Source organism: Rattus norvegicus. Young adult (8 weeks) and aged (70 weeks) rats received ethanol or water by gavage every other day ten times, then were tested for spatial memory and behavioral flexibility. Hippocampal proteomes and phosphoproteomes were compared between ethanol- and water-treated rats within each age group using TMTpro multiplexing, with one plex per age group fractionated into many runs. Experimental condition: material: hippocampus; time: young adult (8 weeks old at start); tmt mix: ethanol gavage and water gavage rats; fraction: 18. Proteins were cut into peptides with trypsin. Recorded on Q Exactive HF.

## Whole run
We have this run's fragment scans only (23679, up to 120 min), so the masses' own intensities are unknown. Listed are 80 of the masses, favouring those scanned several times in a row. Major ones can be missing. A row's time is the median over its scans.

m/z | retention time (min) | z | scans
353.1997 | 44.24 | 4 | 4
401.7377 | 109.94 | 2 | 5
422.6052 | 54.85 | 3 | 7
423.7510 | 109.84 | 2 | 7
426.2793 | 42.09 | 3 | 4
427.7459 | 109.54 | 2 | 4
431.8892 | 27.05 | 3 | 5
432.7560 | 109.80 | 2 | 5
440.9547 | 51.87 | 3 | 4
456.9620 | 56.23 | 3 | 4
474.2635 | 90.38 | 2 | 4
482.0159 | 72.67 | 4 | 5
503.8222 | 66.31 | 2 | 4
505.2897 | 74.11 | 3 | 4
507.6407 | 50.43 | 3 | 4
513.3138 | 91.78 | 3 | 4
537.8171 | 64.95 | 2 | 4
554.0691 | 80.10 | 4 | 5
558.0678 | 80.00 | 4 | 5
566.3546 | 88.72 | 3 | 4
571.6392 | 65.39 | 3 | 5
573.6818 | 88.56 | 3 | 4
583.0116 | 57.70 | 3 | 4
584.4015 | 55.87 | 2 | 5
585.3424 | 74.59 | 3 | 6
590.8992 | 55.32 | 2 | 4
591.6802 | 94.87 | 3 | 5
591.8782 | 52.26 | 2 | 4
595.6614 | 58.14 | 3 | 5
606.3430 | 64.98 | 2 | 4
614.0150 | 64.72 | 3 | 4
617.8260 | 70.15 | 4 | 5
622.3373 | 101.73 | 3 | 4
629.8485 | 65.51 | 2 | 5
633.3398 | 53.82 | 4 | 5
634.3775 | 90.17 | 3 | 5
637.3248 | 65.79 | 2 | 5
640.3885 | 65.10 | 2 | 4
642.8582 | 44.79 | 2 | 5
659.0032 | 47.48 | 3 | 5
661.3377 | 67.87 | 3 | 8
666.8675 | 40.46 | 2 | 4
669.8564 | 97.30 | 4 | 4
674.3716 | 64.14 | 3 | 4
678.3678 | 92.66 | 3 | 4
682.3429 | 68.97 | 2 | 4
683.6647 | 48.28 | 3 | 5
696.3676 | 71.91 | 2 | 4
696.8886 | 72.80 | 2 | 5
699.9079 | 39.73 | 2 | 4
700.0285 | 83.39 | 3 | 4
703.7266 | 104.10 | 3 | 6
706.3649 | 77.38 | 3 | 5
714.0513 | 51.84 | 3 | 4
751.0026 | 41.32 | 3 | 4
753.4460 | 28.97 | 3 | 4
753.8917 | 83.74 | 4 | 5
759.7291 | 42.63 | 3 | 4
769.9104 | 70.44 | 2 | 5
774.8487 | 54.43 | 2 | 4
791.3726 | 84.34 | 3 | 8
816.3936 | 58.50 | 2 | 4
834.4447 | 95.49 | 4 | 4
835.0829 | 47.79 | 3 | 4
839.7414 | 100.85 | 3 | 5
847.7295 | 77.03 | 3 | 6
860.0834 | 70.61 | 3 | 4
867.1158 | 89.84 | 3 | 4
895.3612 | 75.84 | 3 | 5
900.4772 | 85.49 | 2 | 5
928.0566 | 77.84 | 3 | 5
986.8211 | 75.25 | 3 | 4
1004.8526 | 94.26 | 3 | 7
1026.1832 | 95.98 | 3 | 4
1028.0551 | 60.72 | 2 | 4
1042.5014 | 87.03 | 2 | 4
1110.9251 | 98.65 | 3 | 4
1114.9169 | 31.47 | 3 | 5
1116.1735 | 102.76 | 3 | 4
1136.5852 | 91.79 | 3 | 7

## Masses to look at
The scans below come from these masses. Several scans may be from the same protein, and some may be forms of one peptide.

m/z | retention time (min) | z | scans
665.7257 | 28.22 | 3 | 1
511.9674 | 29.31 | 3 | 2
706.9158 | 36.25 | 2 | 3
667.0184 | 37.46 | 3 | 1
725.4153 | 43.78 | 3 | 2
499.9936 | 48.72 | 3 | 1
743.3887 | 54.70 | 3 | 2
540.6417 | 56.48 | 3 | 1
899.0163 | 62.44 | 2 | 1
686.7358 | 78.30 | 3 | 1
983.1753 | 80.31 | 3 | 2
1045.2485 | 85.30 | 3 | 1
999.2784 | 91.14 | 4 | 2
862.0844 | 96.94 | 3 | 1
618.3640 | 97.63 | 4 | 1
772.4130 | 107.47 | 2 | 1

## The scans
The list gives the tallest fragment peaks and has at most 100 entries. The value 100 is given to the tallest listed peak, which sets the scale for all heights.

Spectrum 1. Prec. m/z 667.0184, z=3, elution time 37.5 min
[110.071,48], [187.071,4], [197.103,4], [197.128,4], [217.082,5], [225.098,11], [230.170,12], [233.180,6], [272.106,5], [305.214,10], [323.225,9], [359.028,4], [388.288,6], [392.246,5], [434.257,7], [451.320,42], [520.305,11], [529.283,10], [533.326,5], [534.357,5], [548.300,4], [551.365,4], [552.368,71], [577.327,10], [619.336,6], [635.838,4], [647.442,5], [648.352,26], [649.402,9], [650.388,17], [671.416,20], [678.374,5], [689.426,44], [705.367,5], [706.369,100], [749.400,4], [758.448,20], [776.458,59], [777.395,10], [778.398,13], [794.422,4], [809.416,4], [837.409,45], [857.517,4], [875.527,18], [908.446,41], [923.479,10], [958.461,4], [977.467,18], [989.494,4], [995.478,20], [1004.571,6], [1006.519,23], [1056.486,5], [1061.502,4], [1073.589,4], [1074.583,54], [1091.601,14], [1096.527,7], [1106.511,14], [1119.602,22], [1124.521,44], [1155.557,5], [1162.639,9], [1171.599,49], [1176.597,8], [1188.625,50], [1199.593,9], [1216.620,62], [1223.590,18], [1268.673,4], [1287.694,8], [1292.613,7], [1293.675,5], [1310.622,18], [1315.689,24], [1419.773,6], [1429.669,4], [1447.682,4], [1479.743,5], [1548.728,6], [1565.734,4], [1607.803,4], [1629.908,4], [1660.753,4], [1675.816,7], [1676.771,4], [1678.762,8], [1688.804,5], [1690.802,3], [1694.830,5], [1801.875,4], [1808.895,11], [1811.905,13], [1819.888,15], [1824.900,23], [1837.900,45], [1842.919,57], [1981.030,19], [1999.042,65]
Likeliest peptide: (tmtpro)-SGAGEMASEVSHTK(tmtpro) - confident
From: Similar to CG31653-PA, isoform CRA_a (Bltp3b, A6IFS5)
Peak assignments: y1 = 451.320 | y2 = 552.368 | y3 = 689.426 | y4 = 776.458 | y5 = 875.527 | y6 = 1004.571 | y7 = 1091.601 | y8 = 1162.639 | y9 = 1293.675 | y11 = 1479.743 | y13 = 1607.803 | b1 = 392.246 | b3 = 520.305 | b4 = 577.327 | b5 = 706.369 | b6 = 837.409 | b7 = 908.446 | b8 = 995.478 | b9 = 1124.521 | b10 = 1223.590 | b11 = 1310.622 | b12 = 1447.682 | b13 = 1548.728 | y2-H2O = 534.357 | y3-H2O = 671.416 | y4-H2O = 758.448 | y5-H2O = 857.517 | y7-H2O = 1073.589 | y7-NH3 = 1074.583 | b8-H2O = 977.467 | b9-H2O = 1106.511 | b11-H2O = 1292.613 | b12-H2O = 1429.669 | a5 = 678.374 | a6 = 809.416 | a9 = 1096.527 | precursor = 1999.042 | int. GE = 187.071 | int. SH-CO = 197.103 | int. SE = 217.082 | int. SH = 225.098 | imm(H) = 110.071 | cleaved tag = 305.214

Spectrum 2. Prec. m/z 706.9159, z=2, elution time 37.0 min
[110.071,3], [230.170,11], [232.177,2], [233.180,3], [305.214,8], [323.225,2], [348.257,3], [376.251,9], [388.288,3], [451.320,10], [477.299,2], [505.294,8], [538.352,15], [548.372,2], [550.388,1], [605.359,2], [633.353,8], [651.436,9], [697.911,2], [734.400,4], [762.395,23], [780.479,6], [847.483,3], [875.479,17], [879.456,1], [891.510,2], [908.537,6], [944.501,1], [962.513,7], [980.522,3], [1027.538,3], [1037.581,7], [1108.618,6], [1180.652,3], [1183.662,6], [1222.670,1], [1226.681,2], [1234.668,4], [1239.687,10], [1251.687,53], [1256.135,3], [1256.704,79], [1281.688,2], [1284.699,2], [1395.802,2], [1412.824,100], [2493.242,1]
Likeliest peptide: (tmtpro)-AEQEISK(tmtpro) - confident
From: NADH dehydrogenase [ubiquinone] 1 alpha subcomplex assembly factor 4 (Ndufaf4, Q9NQR8)
Peak assignments: y1 = 451.320 | y2 = 538.352 | y3 = 651.436 | y4 = 780.479 | y5 = 908.537 | y6 = 1037.581 | b1 = 376.251 | b2 = 505.294 | b3 = 633.353 | b4 = 762.395 | b5 = 875.479 | b6 = 962.513 | y5-NH3 = 891.510 | b6-H2O = 944.501 | a1 = 348.257 | a2 = 477.299 | a3 = 605.359 | a4 = 734.400 | a5 = 847.483 | precursor-H2O++ = 697.911 | precursor = 1412.824 | cleaved tag = 305.214

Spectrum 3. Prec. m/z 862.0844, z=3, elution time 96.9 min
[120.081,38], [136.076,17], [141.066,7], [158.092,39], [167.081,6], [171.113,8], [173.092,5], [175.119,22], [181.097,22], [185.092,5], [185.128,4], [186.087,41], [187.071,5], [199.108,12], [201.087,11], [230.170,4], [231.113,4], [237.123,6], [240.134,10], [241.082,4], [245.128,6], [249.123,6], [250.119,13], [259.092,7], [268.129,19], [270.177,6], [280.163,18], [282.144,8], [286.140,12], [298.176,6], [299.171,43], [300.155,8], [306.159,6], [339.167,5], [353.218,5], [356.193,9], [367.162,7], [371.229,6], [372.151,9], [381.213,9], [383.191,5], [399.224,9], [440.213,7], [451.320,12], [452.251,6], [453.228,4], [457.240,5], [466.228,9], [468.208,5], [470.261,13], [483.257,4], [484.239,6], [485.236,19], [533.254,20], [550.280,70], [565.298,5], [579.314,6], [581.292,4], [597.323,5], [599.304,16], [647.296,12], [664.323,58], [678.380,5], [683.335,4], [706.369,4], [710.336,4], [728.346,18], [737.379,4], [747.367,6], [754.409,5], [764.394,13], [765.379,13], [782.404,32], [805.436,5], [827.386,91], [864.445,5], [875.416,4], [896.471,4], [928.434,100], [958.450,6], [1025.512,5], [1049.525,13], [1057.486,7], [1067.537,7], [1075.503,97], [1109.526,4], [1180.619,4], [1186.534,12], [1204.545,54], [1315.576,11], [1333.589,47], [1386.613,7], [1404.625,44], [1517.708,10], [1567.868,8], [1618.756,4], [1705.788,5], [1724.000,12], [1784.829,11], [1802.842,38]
Likeliest peptide: NAIGEPTVPSTLAEEFTYNPFMR - confident
From: Hydroxyacylglutathione hydrolase, mitochondrial (Hagh, O35952)
Peak assignments: y1 = 175.119 | y2 = 306.159 | y3 = 453.228 | y4 = 550.280 | y5 = 664.323 | y6 = 827.386 | y7 = 928.434 | y8 = 1075.503 | y9 = 1204.545 | y10 = 1333.589 | y11 = 1404.625 | y12 = 1517.708 | y13 = 1618.756 | y14 = 1705.788 | y15 = 1802.842 | b2 = 186.087 | b3 = 299.171 | b4 = 356.193 | b5 = 485.236 | b7 = 683.335 | b8 = 782.404 | b11 = 1067.537 | b12 = 1180.619 | y4-NH3 = 533.254 | y5-NH3 = 647.296 | y8-H2O = 1057.486 | y9-H2O = 1186.534 | y10-H2O = 1315.576 | y11-H2O = 1386.613 | y15-H2O = 1784.829 | b3-NH3 = 282.144 | b4-NH3 = 339.167 | b5-NH3 = 468.208 | b8-H2O = 764.394 | b8-NH3 = 765.379 | b11-H2O = 1049.525 | a2 = 158.092 | a5 = 457.240 | a8 = 754.409 | int. PS-H2O = 167.081 | int. IG = 171.113 | int. AE-CO = 173.092 | int. PT-H2O = 181.097 | int. PS = 185.092 | int. AI = 185.128 | int. GE = 187.071 | int. PT = 199.108 | int. AE = 201.087 | int. FT-H2O = 231.113 | int. EE-H2O = 241.082 | int. PF = 245.128 | int. FT = 249.123 | int. EE = 259.092 | int. PST-H2O = 268.129 | int. PTV-H2O = 280.163 | int. PST = 286.140 | int. PTV = 298.176 | int. IGE = 300.155 | int. PSTL = 399.224 | int. PSTLA = 470.261 | int. PSTLAE = 599.304 | imm(F) = 120.081 | imm(Y) = 136.076

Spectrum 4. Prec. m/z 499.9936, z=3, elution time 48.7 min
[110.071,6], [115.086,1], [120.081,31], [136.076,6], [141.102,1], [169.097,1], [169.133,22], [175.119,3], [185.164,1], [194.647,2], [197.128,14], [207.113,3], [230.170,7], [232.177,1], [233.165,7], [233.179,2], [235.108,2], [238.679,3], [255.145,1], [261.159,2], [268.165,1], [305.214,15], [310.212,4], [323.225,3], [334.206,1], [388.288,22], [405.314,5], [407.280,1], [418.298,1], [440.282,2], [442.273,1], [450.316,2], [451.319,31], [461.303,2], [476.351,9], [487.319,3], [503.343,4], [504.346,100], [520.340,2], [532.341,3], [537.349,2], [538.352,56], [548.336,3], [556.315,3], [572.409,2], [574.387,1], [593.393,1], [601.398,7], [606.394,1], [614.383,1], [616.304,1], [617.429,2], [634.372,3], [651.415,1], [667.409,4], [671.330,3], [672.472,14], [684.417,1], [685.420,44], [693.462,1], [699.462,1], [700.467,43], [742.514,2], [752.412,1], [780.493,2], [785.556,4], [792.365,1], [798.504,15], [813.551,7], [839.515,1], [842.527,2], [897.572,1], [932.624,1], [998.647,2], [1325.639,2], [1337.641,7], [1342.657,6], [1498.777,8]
Likeliest peptide: K(tmtpro)APVLFSK(tmtpro) - leaning / (tmtpro)-KAPVLFSK(tmtpro) - doubtful
Too few site-determining ions to place the modification firmly.
From: proton-translocating NAD(P)(+) transhydrogenase (Nnt, A0A8I6A0P0)
Peak assignments, taking the likeliest candidate: y1 = 451.319 | y2 = 538.352 | y3 = 685.420 | y4 = 798.504 | y5 = 897.572 | b2 = 504.346 | b3 = 601.398 | b4 = 700.467 | b5 = 813.551 | b5++ = 407.280 | y2-H2O = 520.340 | y3-H2O = 667.409 | y3-H2O++ = 334.206 | y4-H2O = 780.493 | y5-H2O++ = 440.282 | b2-NH3 = 487.319 | a1 = 405.314 | a2 = 476.351 | a4 = 672.472 | a5 = 785.556 | int. AP-CO = 141.102 | int. AP = 169.097 | int. PV-CO = 169.133 | int. PV = 197.128 | int. FS-CO = 207.113 | int. LF-CO = 233.165 | int. FS = 235.108 | int. LF = 261.159 | int. APV = 268.165 | int. PVL = 310.212 | imm(F) = 120.081 | cleaved tag = 305.214

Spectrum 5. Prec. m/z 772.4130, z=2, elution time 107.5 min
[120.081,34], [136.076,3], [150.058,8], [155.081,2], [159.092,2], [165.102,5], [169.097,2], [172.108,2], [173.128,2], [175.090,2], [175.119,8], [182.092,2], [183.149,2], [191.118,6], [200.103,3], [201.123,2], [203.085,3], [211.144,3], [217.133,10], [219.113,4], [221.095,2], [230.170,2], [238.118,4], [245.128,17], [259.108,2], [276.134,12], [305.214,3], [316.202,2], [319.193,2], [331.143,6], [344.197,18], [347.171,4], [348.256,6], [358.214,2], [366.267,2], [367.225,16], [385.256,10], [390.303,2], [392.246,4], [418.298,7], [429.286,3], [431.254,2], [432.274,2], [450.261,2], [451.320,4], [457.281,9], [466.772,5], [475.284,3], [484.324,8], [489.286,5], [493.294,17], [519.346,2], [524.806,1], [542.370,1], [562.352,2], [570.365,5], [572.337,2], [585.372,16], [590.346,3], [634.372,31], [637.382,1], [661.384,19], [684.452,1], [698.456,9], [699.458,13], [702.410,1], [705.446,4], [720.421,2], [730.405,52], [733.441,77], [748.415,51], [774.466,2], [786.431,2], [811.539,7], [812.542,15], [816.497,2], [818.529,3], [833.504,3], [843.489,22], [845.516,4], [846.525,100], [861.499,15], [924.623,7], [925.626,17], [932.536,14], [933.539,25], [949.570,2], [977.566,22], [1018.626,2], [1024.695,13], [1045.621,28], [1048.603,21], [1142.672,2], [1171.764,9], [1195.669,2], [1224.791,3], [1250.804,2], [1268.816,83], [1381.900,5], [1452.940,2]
Likeliest peptide: (tmtpro)-ITDVIMAFQAM - confident
From: Myosin-11 (Fragments) (Myh11, Q63862)
Peak assignments: y1 = 150.058 | y2 = 221.095 | b1 = 418.298 | b2 = 519.346 | b3 = 634.372 | b4 = 733.441 | b5 = 846.525 | b6 = 977.566 | b7 = 1048.603 | b8 = 1195.669 | y2-H2O = 203.085 | y3-H2O = 331.143 | a1 = 390.303 | a4 = 705.446 | a5 = 818.529 | a6 = 949.570 | int. AFQ = 347.171 | imm(F) = 120.081 | cleaved tag = 305.214

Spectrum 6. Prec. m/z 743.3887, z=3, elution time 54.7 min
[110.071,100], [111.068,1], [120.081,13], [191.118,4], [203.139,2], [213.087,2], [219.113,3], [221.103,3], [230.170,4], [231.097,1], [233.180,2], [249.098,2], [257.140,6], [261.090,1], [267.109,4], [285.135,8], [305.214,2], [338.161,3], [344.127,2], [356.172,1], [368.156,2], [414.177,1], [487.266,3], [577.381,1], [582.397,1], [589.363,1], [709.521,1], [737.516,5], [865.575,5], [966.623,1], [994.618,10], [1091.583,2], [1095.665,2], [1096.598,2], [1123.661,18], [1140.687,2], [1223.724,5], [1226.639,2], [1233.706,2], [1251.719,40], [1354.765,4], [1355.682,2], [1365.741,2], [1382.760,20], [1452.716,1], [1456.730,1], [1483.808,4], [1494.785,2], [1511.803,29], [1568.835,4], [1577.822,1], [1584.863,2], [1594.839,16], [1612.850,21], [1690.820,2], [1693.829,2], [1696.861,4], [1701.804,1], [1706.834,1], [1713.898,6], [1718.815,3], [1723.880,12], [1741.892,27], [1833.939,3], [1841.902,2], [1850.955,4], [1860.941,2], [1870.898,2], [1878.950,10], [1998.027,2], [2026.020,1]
Likeliest peptide: (tmtpro)-K(tmtpro)QEEQMETEHFAL - confident
From: a variant or close relative of PC4 and SFRS1-interacting protein (Psip1, Q812D1)
Peak assignments: y2 = 203.139 | y4 = 487.266 | b1 = 737.516 | b2 = 865.575 | b3 = 994.618 | b4 = 1123.661 | b5 = 1251.719 | b6 = 1382.760 | b7 = 1511.803 | b8 = 1612.850 | b9 = 1741.892 | b10 = 1878.950 | b11 = 2026.020 | b5-H2O = 1233.706 | b6-NH3 = 1365.741 | b7-NH3 = 1494.785 | b8-H2O = 1594.839 | b9-H2O = 1723.880 | b10-H2O = 1860.941 | a1 = 709.521 | a3 = 966.623 | a4 = 1095.665 | a5 = 1223.724 | a6 = 1354.765 | a7 = 1483.808 | a8 = 1584.863 | a9 = 1713.898 | a10 = 1850.955 | a11 = 1998.027 | int. FA-CO = 191.118 | int. ET-H2O = 213.087 | int. FA = 219.113 | int. ET = 231.097 | int. EH-H2O = 249.098 | int. HF-CO = 257.140 | int. ME = 261.090 | int. EH = 267.109 | int. HF = 285.135 | int. HFA = 356.172 | int. TEH = 368.156 | int. EHF = 414.177 | imm(H) = 110.071 | imm(F) = 120.081 | cleaved tag = 305.214

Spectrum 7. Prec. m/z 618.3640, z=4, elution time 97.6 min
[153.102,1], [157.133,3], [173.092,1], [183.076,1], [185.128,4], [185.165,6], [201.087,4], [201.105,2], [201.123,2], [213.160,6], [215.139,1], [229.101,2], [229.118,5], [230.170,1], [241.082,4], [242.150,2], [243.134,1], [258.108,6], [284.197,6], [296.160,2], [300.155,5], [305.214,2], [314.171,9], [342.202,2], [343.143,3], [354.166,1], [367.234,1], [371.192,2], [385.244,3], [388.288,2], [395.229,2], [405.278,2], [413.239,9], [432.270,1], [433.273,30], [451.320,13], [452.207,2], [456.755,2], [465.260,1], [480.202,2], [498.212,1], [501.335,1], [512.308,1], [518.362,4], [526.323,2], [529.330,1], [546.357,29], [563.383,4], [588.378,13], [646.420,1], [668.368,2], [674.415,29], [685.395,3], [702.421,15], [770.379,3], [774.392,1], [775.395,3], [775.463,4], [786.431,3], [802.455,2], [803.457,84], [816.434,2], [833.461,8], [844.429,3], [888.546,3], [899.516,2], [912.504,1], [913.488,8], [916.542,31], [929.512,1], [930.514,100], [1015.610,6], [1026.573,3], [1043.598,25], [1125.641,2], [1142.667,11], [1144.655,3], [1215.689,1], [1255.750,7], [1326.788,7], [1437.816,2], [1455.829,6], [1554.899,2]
Likeliest peptide: (tmtpro)-QIQELVEAIVLPMNHK(tmtpro) - confident
From: 26S proteasome regulatory subunit 6A (Psmc3, Q63569)
Peak assignments: y1 = 451.320 | y2 = 588.378 | y3 = 702.421 | y4 = 833.461 | y5 = 930.514 | y6 = 1043.598 | y7 = 1142.667 | y8 = 1255.750 | y9 = 1326.788 | y10 = 1455.829 | y11 = 1554.899 | b1 = 433.273 | b2 = 546.357 | b3 = 674.415 | b4 = 803.457 | b5 = 916.542 | b6 = 1015.610 | b7 = 1144.655 | b8 = 1215.689 | y3-NH3 = 685.395 | y4-NH3 = 816.434 | y5-NH3 = 913.488 | y6-NH3 = 1026.573 | y7-NH3 = 1125.641 | y10-H2O = 1437.816 | b2-NH3 = 529.330 | b4-NH3 = 786.431 | b5-NH3 = 899.516 | a1 = 405.278 | a2 = 518.362 | a3 = 646.420 | a4 = 775.463 | a5 = 888.546 | int. AI-CO = 157.133 | int. EA-CO = 173.092 | int. EA-H2O = 183.076 | int. AI = 185.128 | int. LV-CO = 185.165 | int. EA = 201.087 | int. PM-CO = 201.105 | int. VE-CO = 201.123 | int. LV = 213.160 | int. EL-CO = 215.139 | int. PM = 229.101 | int. VE = 229.118 | int. IQ = 242.150 | int. EL = 243.134 | int. QE = 258.108 | int. AIV = 284.197 | int. EAI-H2O = 296.160 | int. VEA = 300.155 | int. EAI = 314.171 | int. ELV = 342.202 | int. PMN = 343.143 | int. IQE = 371.192 | int. LVEA = 413.239 | int. PMNH = 480.202 | cleaved tag = 305.214

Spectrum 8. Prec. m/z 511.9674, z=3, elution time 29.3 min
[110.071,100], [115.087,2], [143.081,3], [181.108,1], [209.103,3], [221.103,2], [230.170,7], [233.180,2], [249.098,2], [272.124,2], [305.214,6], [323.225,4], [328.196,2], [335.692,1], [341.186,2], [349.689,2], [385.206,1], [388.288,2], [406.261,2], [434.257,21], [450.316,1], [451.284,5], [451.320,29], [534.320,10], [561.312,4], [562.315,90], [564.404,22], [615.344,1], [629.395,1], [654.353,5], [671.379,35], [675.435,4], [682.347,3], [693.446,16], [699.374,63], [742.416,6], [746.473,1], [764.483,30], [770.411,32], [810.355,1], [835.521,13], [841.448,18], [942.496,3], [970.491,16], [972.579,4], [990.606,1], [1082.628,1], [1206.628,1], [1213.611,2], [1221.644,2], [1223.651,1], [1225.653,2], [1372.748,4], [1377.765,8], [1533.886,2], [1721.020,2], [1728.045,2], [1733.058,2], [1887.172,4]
Likeliest peptide: (tmtpro)-EQHAAELK(tmtpro) - confident
From: GRIP1-associated protein 1 (Gripap1, Q9JHZ4)
Peak assignments: y1 = 451.320 | y2 = 564.404 | y3 = 693.446 | y4 = 764.483 | y5 = 835.521 | y6 = 972.579 | b1 = 434.257 | b2 = 562.315 | b3 = 699.374 | b4 = 770.411 | b5 = 841.448 | b6 = 970.491 | y3-H2O = 675.435 | y4-H2O = 746.473 | y7-H2O = 1082.628 | b3-NH3 = 682.347 | b3-H2O++ = 341.186 | a1 = 406.261 | a2 = 534.320 | a3 = 671.379 | a4 = 742.416 | a6 = 942.496 | precursor = 1533.886 | int. AA-CO = 115.087 | int. AA = 143.081 | int. HA-CO = 181.108 | int. HA = 209.103 | int. AAE = 272.124 | int. AAEL = 385.206 | imm(H) = 110.071 | cleaved tag = 305.214

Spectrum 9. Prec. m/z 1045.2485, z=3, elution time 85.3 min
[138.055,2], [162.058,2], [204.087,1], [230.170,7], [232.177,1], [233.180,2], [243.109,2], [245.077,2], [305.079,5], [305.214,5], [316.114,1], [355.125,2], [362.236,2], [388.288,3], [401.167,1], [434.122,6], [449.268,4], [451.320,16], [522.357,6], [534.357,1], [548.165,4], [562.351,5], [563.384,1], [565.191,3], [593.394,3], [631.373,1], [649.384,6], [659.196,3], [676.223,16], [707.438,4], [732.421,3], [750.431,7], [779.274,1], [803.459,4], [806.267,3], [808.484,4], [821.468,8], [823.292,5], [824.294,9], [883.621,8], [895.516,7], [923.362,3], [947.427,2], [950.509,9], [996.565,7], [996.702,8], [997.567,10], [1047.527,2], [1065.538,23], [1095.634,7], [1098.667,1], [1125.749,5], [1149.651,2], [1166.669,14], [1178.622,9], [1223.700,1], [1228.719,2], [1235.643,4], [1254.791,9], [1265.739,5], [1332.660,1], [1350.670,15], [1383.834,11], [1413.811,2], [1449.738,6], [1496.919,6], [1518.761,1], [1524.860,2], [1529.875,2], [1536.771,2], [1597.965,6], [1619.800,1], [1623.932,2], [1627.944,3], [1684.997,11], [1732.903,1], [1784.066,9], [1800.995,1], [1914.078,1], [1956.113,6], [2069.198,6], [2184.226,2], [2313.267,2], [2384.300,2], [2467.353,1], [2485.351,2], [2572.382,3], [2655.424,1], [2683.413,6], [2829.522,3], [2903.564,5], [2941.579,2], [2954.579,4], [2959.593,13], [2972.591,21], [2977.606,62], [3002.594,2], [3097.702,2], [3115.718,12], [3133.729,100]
Likeliest peptide: (tmtpro)-GSLSTAEDLGDVSTLEEELK(tmtpro)K(tmtpro) - confident
From: DDHD domain containing 2 (Ddhd2, D3ZJ91)
Peak assignments: y1 = 451.320 | y2 = 883.621 | y3 = 996.702 | y4 = 1125.749 | y5 = 1254.791 | y6 = 1383.834 | y7 = 1496.919 | y8 = 1597.965 | y9 = 1684.997 | y10 = 1784.066 | y12 = 1956.113 | y13 = 2069.198 | y14 = 2184.226 | y15 = 2313.267 | y16 = 2384.300 | y17 = 2485.351 | y18 = 2572.382 | b1 = 362.236 | b2 = 449.268 | b3 = 562.351 | b4 = 649.384 | b5 = 750.431 | b6 = 821.468 | b7 = 950.509 | b8 = 1065.538 | b9 = 1178.622 | b10 = 1235.643 | b11 = 1350.670 | b12 = 1449.738 | b13 = 1536.771 | b20 = 2683.413 | y17-H2O = 2467.353 | b4-H2O = 631.373 | b5-H2O = 732.421 | b6-H2O = 803.459 | b8-H2O = 1047.527 | b11-H2O = 1332.660 | b13-H2O = 1518.761 | b14-H2O = 1619.800 | b15-H2O = 1732.903 | a3 = 534.357 | a20 = 2655.424 | precursor = 3133.729 | int. AED = 316.114 | int. DLGD = 401.167 | cleaved tag = 305.214

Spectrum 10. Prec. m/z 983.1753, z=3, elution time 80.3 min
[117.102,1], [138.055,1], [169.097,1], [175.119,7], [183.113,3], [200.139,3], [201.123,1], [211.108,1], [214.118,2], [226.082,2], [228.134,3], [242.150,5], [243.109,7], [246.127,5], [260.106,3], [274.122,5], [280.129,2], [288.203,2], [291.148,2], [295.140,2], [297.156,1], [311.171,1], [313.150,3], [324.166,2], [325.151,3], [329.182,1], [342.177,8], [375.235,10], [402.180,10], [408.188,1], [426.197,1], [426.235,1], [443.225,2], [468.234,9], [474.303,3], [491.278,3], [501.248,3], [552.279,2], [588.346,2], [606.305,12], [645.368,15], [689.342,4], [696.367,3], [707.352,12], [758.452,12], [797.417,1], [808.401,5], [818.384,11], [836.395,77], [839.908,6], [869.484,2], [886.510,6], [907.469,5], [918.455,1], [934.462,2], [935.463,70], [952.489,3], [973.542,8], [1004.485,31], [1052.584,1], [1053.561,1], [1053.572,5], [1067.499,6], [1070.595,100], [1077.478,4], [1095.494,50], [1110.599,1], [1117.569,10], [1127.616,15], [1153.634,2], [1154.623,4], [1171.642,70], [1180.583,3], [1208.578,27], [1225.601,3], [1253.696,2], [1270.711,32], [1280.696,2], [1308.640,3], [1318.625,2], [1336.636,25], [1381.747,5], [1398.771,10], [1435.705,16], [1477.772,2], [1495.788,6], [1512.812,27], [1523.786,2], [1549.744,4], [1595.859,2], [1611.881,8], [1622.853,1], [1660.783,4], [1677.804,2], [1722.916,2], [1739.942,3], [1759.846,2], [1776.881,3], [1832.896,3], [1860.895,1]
Likeliest peptide: (tmtpro)-GEDTEVC(cam)LQVNQVTPSQLGNVSLR - confident
From: Similar to CG31653-PA, isoform CRA_a (Bltp3b, A6IFS5)
Peak assignments: y1 = 175.119 | y2 = 288.203 | y3 = 375.235 | y4 = 474.303 | y5 = 588.346 | y6 = 645.368 | y7 = 758.452 | y8 = 886.510 | y9 = 973.542 | y10 = 1070.595 | y11 = 1171.642 | y12 = 1270.711 | y13 = 1398.771 | y14 = 1512.812 | y15 = 1611.881 | y16 = 1739.942 | b2 = 491.278 | b3 = 606.305 | b4 = 707.352 | b5 = 836.395 | b6 = 935.463 | b7 = 1095.494 | b8 = 1208.578 | b9 = 1336.636 | b10 = 1435.705 | b11 = 1549.744 | b12 = 1677.804 | b13 = 1776.881 | y8-NH3 = 869.484 | y10-H2O = 1052.584 | y10-NH3 = 1053.572 | y11-H2O = 1153.634 | y11-NH3 = 1154.623 | y13-NH3 = 1381.747 | y14-NH3 = 1495.788 | y16-NH3 = 1722.916 | b4-H2O = 689.342 | b5-H2O = 818.384 | b7-H2O = 1077.478 | b9-H2O = 1318.625 | b12-NH3 = 1660.783 | b13-NH3 = 1759.846 | b14-NH3 = 1860.895 | a5 = 808.401 | a6 = 907.469 | a7 = 1067.499 | a8 = 1180.583 | a9 = 1308.640 | int. VT-H2O = 183.113 | int. QV-CO = 200.139 | int. VT = 201.123 | int. VN = 214.118 | int. QV = 228.134 | int. LQ = 242.150 | int. NQ = 243.109 | int. C(cam)L-CO = 246.127 | int. VC(cam) = 260.106 | int. C(cam)L = 274.122 | int. PSQ-H2O = 295.140 | int. QVT-H2O = 311.171 | int. PSQ = 313.150 | int. QVT = 329.182 | int. QVN = 342.177 | int. C(cam)LQ = 402.180 | int. QVTP = 426.235 | int. NQVT = 443.225 | int. VC(cam)LQ = 501.248

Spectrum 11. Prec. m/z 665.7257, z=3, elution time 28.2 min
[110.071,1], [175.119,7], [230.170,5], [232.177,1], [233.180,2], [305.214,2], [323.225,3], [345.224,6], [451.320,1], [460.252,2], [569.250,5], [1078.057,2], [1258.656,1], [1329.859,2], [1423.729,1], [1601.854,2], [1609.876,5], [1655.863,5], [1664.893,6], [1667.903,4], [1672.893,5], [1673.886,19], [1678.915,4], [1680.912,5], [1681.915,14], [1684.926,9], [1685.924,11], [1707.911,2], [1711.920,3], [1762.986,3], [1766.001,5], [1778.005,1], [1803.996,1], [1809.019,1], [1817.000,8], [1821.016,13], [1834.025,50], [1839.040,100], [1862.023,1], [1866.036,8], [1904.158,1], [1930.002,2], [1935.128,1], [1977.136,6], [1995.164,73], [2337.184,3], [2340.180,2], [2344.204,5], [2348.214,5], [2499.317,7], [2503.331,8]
Likeliest peptide: (tmtpro)-K(tmtpro)K(tmtpro)QESFC(cam)R - fairly confident
From: GRIP1-associated protein 1 (Gripap1, Q9JHZ4)
Peak assignments: y1 = 175.119 | y4 = 569.250 | y7 = 1258.656 | b7 = 1821.016 | b7-NH3 = 1803.996 | precursor = 1995.164 | cleaved tag = 305.214

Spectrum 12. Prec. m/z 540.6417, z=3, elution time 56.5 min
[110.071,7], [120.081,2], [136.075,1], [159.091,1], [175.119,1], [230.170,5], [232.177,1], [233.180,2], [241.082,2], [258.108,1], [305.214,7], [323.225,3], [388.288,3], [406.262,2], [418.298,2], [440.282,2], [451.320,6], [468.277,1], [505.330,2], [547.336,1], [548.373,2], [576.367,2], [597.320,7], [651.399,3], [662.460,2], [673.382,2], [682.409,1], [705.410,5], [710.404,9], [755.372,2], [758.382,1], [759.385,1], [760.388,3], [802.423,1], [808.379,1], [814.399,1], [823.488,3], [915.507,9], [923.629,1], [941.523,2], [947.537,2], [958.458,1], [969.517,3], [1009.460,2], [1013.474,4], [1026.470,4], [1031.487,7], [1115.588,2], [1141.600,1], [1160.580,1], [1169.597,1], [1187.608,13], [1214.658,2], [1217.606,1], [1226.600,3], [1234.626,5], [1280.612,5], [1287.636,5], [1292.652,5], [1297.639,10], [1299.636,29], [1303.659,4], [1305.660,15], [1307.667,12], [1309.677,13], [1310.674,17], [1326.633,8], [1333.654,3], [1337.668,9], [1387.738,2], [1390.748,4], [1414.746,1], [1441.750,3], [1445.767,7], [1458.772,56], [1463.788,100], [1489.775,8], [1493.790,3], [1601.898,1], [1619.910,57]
Likeliest peptide: (tmtpro)-TVAELEAEK(tmtpro), carrying a sodium ion in place of a proton (+21.982 Da) at an undetermined site - tentative
From: proton-translocating NAD(P)(+) transhydrogenase (Nnt, A0A8I6A0P0), if the peptide is right
Peak assignments: y1 = 451.320 | y3 = 651.399 | y4 = 802.423 | y5 = 915.507 | y7 = 1115.588 | y8 = 1214.658 | b1 = 406.262 | b2 = 505.330 | b3 = 576.367 | b4 = 705.410 | b6 = 969.517 | b8 = 1169.597 | a3 = 548.373 | a6 = 941.523 | a8 = 1141.600 | precursor = 1619.910 | cleaved tag = 305.214

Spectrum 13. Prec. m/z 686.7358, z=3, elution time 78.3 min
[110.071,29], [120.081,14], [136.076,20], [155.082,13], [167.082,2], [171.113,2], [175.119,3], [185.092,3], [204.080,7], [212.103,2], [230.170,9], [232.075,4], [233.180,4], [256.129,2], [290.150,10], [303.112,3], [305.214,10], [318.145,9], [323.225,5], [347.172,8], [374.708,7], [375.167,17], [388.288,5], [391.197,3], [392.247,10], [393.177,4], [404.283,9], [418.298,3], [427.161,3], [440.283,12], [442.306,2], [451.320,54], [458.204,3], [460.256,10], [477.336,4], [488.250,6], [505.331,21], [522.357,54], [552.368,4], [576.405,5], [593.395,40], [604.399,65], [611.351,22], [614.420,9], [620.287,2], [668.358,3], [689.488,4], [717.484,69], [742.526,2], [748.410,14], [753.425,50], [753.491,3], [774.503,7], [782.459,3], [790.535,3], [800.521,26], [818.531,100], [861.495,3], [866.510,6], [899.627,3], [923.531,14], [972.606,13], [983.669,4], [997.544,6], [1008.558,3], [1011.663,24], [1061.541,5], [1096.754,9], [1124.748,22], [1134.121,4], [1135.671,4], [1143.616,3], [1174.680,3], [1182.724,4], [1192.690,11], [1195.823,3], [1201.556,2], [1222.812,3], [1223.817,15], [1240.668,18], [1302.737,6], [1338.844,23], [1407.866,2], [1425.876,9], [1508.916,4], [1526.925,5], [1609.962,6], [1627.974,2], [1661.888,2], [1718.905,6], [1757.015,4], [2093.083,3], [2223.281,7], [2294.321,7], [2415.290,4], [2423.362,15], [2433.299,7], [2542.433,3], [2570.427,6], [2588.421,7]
Likeliest peptide: (tmtpro)-SIVITPGYGLC(cam)AAK(tmtpro) - confident
From: proton-translocating NAD(P)(+) transhydrogenase (Nnt, A0A8I6A0P0)
Peak assignments: y1 = 451.320 | y2 = 522.357 | y3 = 593.395 | y4 = 753.425 | y5 = 866.510 | y6 = 923.531 | y8 = 1143.616 | y9 = 1240.668 | b1 = 392.247 | b2 = 505.331 | b3 = 604.399 | b4 = 717.484 | b5 = 818.531 | b7 = 972.606 | b8 = 1135.671 | b9 = 1192.690 | b5-H2O = 800.521 | b9-H2O = 1174.680 | a2 = 477.336 | a3 = 576.405 | a4 = 689.488 | a5 = 790.535 | int. PG = 155.082 | int. GL = 171.113 | int. C(cam)A-CO = 204.080 | int. C(cam)A = 232.075 | int. TPG = 256.129 | int. C(cam)AA = 303.112 | int. PGY = 318.145 | int. PGYG = 375.167 | int. GYGL = 391.197 | int. PGYGL = 488.250 | imm(Y) = 136.076 | cleaved tag = 305.214

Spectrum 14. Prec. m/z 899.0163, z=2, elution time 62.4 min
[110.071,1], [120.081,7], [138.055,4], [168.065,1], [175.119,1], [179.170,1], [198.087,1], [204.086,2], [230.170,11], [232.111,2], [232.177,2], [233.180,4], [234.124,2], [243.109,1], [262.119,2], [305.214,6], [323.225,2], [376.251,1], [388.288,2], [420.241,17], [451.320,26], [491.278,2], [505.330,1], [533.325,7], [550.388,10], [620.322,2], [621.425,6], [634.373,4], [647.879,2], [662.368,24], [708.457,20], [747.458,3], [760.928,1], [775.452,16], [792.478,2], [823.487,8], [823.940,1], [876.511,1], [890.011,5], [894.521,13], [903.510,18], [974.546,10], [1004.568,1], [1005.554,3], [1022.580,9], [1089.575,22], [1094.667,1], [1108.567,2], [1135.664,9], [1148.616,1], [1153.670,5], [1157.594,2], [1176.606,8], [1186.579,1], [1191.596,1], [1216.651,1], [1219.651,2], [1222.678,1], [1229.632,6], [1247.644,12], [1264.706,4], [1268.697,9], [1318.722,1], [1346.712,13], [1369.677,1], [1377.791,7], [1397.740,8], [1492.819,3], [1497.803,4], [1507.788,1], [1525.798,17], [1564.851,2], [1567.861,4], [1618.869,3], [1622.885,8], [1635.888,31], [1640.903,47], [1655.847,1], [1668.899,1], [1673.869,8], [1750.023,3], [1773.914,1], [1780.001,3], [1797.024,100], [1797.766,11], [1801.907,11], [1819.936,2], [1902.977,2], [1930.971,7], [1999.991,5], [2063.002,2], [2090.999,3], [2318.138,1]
Likeliest peptide: (tmtpro)-DLELQADSAVK(tmtpro) - confident
From: Myosin-11 (Fragments) (Myh11, Q63862)
Peak assignments: y1 = 451.320 | y2 = 550.388 | y3 = 621.425 | y4 = 708.457 | y5 = 823.487 | y6 = 894.521 | y7 = 1022.580 | y8 = 1135.664 | y9 = 1264.706 | y10 = 1377.791 | b1 = 420.241 | b2 = 533.325 | b3 = 662.368 | b4 = 775.452 | b5 = 903.510 | b6 = 974.546 | b7 = 1089.575 | b8 = 1176.606 | b9 = 1247.644 | b10 = 1346.712 | y6-H2O = 876.511 | y7-H2O = 1004.568 | y7-NH3 = 1005.554 | b9-H2O = 1229.632 | a2 = 505.330 | a3 = 634.373 | a4 = 747.458 | a8 = 1148.616 | a9 = 1219.651 | a10 = 1318.722 | precursor-H2O++ = 890.011 | precursor = 1797.024 | cleaved tag = 305.214

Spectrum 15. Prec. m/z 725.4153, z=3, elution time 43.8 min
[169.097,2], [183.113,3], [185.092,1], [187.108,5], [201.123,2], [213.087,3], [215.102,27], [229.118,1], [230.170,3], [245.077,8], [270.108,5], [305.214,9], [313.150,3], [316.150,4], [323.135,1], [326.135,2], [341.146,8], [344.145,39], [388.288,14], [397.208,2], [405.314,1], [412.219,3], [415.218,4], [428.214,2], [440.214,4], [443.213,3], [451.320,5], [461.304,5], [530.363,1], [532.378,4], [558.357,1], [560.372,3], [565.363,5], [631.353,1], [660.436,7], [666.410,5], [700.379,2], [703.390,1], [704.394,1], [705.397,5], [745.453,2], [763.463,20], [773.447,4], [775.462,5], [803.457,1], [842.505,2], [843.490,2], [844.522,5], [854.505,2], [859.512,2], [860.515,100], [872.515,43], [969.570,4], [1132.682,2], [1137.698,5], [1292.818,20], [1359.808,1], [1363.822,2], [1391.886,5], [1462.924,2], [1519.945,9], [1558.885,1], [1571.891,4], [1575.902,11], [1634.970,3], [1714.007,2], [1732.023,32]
Likeliest peptide: VDEVPDGAVK(tmtpro)PPTNK(tmtpro) - confident
From: PC4 and SFRS1-interacting protein (Psip1, Q812D1)
Peak assignments: y1 = 451.320 | y2 = 565.363 | y3 = 666.410 | y4 = 763.463 | y5 = 860.515 | y6 = 1292.818 | y7 = 1391.886 | y8 = 1462.924 | y9 = 1519.945 | y10 = 1634.970 | y11 = 1732.023 | b2 = 215.102 | b3 = 344.145 | b4 = 443.213 | y4-H2O = 745.453 | y5-H2O = 842.505 | y5-NH3 = 843.490 | y11-H2O = 1714.007 | b3-H2O = 326.135 | a2 = 187.108 | a3 = 316.150 | a4 = 415.218 | int. PD-CO = 185.092 | int. EV-CO = 201.123 | int. PD = 213.087 | int. EV = 229.118 | int. DE = 245.077 | int. PDG = 270.108 | int. PTN = 313.150 | int. PDGA = 341.146 | int. PDGAV = 440.214 | int. K(tmtpro)P = 530.363 | int. VK(tmtpro) = 532.378 | int. GAVK(tmtpro) = 660.436 | int. PDGAVK(tmtpro) = 872.515 | cleaved tag = 305.214

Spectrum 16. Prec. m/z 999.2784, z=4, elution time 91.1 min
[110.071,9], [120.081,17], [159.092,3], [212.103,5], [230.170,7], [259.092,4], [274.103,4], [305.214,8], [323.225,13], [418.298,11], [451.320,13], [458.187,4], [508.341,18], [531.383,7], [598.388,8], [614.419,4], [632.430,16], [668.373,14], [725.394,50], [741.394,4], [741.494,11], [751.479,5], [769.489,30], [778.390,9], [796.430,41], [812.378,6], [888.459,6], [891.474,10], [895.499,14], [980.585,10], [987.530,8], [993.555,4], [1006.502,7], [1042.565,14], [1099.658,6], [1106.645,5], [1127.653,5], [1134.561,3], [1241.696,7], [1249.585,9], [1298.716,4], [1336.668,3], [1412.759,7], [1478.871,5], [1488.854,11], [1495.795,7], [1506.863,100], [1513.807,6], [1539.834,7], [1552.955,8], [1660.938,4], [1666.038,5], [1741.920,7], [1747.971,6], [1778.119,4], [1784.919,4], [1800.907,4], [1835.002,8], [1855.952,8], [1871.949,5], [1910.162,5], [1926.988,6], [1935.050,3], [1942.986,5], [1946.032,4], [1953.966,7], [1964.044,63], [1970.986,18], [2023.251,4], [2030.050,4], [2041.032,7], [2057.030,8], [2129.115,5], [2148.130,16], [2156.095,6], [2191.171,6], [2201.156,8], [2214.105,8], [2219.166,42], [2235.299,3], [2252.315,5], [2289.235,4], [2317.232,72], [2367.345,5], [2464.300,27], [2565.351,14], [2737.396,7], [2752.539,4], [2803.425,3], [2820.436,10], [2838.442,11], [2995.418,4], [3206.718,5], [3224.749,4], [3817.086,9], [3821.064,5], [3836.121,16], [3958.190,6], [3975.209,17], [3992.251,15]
Likeliest peptide: (tmtpro)-IC(cam)YFVSK(tmtpro)PGSSEPSAVFTGDTLFVAGC(cam)GK(tmtpro) - confident
From: Hydroxyacylglutathione hydrolase, mitochondrial (Hagh, O35952)
Peak assignments: y1 = 451.320 | y2 = 508.341 | y3 = 668.373 | y4 = 725.394 | y5 = 796.430 | y6 = 895.499 | y7 = 1042.565 | b1 = 418.298 | b3 = 741.394 | b4 = 888.459 | b5 = 987.530 | b7 = 1506.863 | b9 = 1660.938 | b10 = 1747.971 | b11 = 1835.002 | b12 = 1964.044 | b14 = 2148.130 | b15 = 2219.166 | b7-H2O = 1488.854 | b12-H2O = 1946.032 | b15-H2O = 2201.156 | a7 = 1478.871 | a15 = 2191.171 | int. TGD = 274.103 | int. PGSSE = 458.187 | imm(F) = 120.081 | cleaved tag = 305.214

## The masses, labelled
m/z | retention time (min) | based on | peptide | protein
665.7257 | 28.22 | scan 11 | (tmtpro)-K(tmtpro)K(tmtpro)QESFC(cam)R | Gripap1
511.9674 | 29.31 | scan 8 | (tmtpro)-EQHAAELK(tmtpro) | Gripap1
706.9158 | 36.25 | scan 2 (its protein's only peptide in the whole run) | (tmtpro)-AEQEISK(tmtpro) | Ndufaf4 (rests on one peptide)
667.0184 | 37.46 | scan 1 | (tmtpro)-SGAGEMASEVSHTK(tmtpro) | Bltp3b
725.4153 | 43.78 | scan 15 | VDEVPDGAVK(tmtpro)PPTNK(tmtpro) | Psip1
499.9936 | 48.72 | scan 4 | K(tmtpro)APVLFSK(tmtpro) (site uncertain) | Nnt
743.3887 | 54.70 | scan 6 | (tmtpro)-K(tmtpro)QEEQMETEHFAL | a variant or close relative of Psip1
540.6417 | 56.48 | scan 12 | (tmtpro)-TVAELEAEK(tmtpro) + a sodium ion in place of a proton (+21.982 Da) (site open) (only a guess) | Nnt, if the peptide is right
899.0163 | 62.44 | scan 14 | (tmtpro)-DLELQADSAVK(tmtpro) | Myh11
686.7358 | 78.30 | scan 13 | (tmtpro)-SIVITPGYGLC(cam)AAK(tmtpro) | Nnt
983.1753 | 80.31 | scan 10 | (tmtpro)-GEDTEVC(cam)LQVNQVTPSQLGNVSLR | Bltp3b
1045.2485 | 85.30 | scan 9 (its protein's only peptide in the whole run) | (tmtpro)-GSLSTAEDLGDVSTLEEELK(tmtpro)K(tmtpro) | Ddhd2 (rests on one peptide)
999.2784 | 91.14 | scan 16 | (tmtpro)-IC(cam)YFVSK(tmtpro)PGSSEPSAVFTGDTLFVAGC(cam)GK(tmtpro) | Hagh
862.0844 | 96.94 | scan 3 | NAIGEPTVPSTLAEEFTYNPFMR | Hagh
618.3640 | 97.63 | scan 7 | (tmtpro)-QIQELVEAIVLPMNHK(tmtpro) | Psmc3
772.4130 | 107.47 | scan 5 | (tmtpro)-ITDVIMAFQAM | Myh11

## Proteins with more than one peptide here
- Scans 1 and 10: 2 peptides of Similar to CG31653-PA, isoform CRA_a (Bltp3b, A6IFS5). These scans cover residues 986-999 and 1206-1229 of its 1467 residues.
- Scans 3 and 16: 2 peptides of Hydroxyacylglutathione hydrolase, mitochondrial (Hagh, O35952). These scans cover residues 164-192 and 253-275 of its 309 residues.
- Scans 4 and 13: 2 peptides of proton-translocating NAD(P)(+) transhydrogenase (Nnt, A0A8I6A0P0). These scans cover residues 379-386 and 981-994 of its 1141 residues. Scan 12 may belong here too.
- Scans 5 and 14: 2 peptides of Myosin-11 (Fragments) (Myh11, Q63862). These scans cover residues 649-659 and 983-993 of its 1327 residues.
- Scans 6 and 15: 2 peptides of PC4 and SFRS1-interacting protein (Psip1, Q812D1) or of its close relatives.
- Scans 8 and 11: 2 peptides of GRIP1-associated protein 1 (Gripap1, Q9JHZ4). These scans cover residues 233-240 and 548-555 of its 837 residues.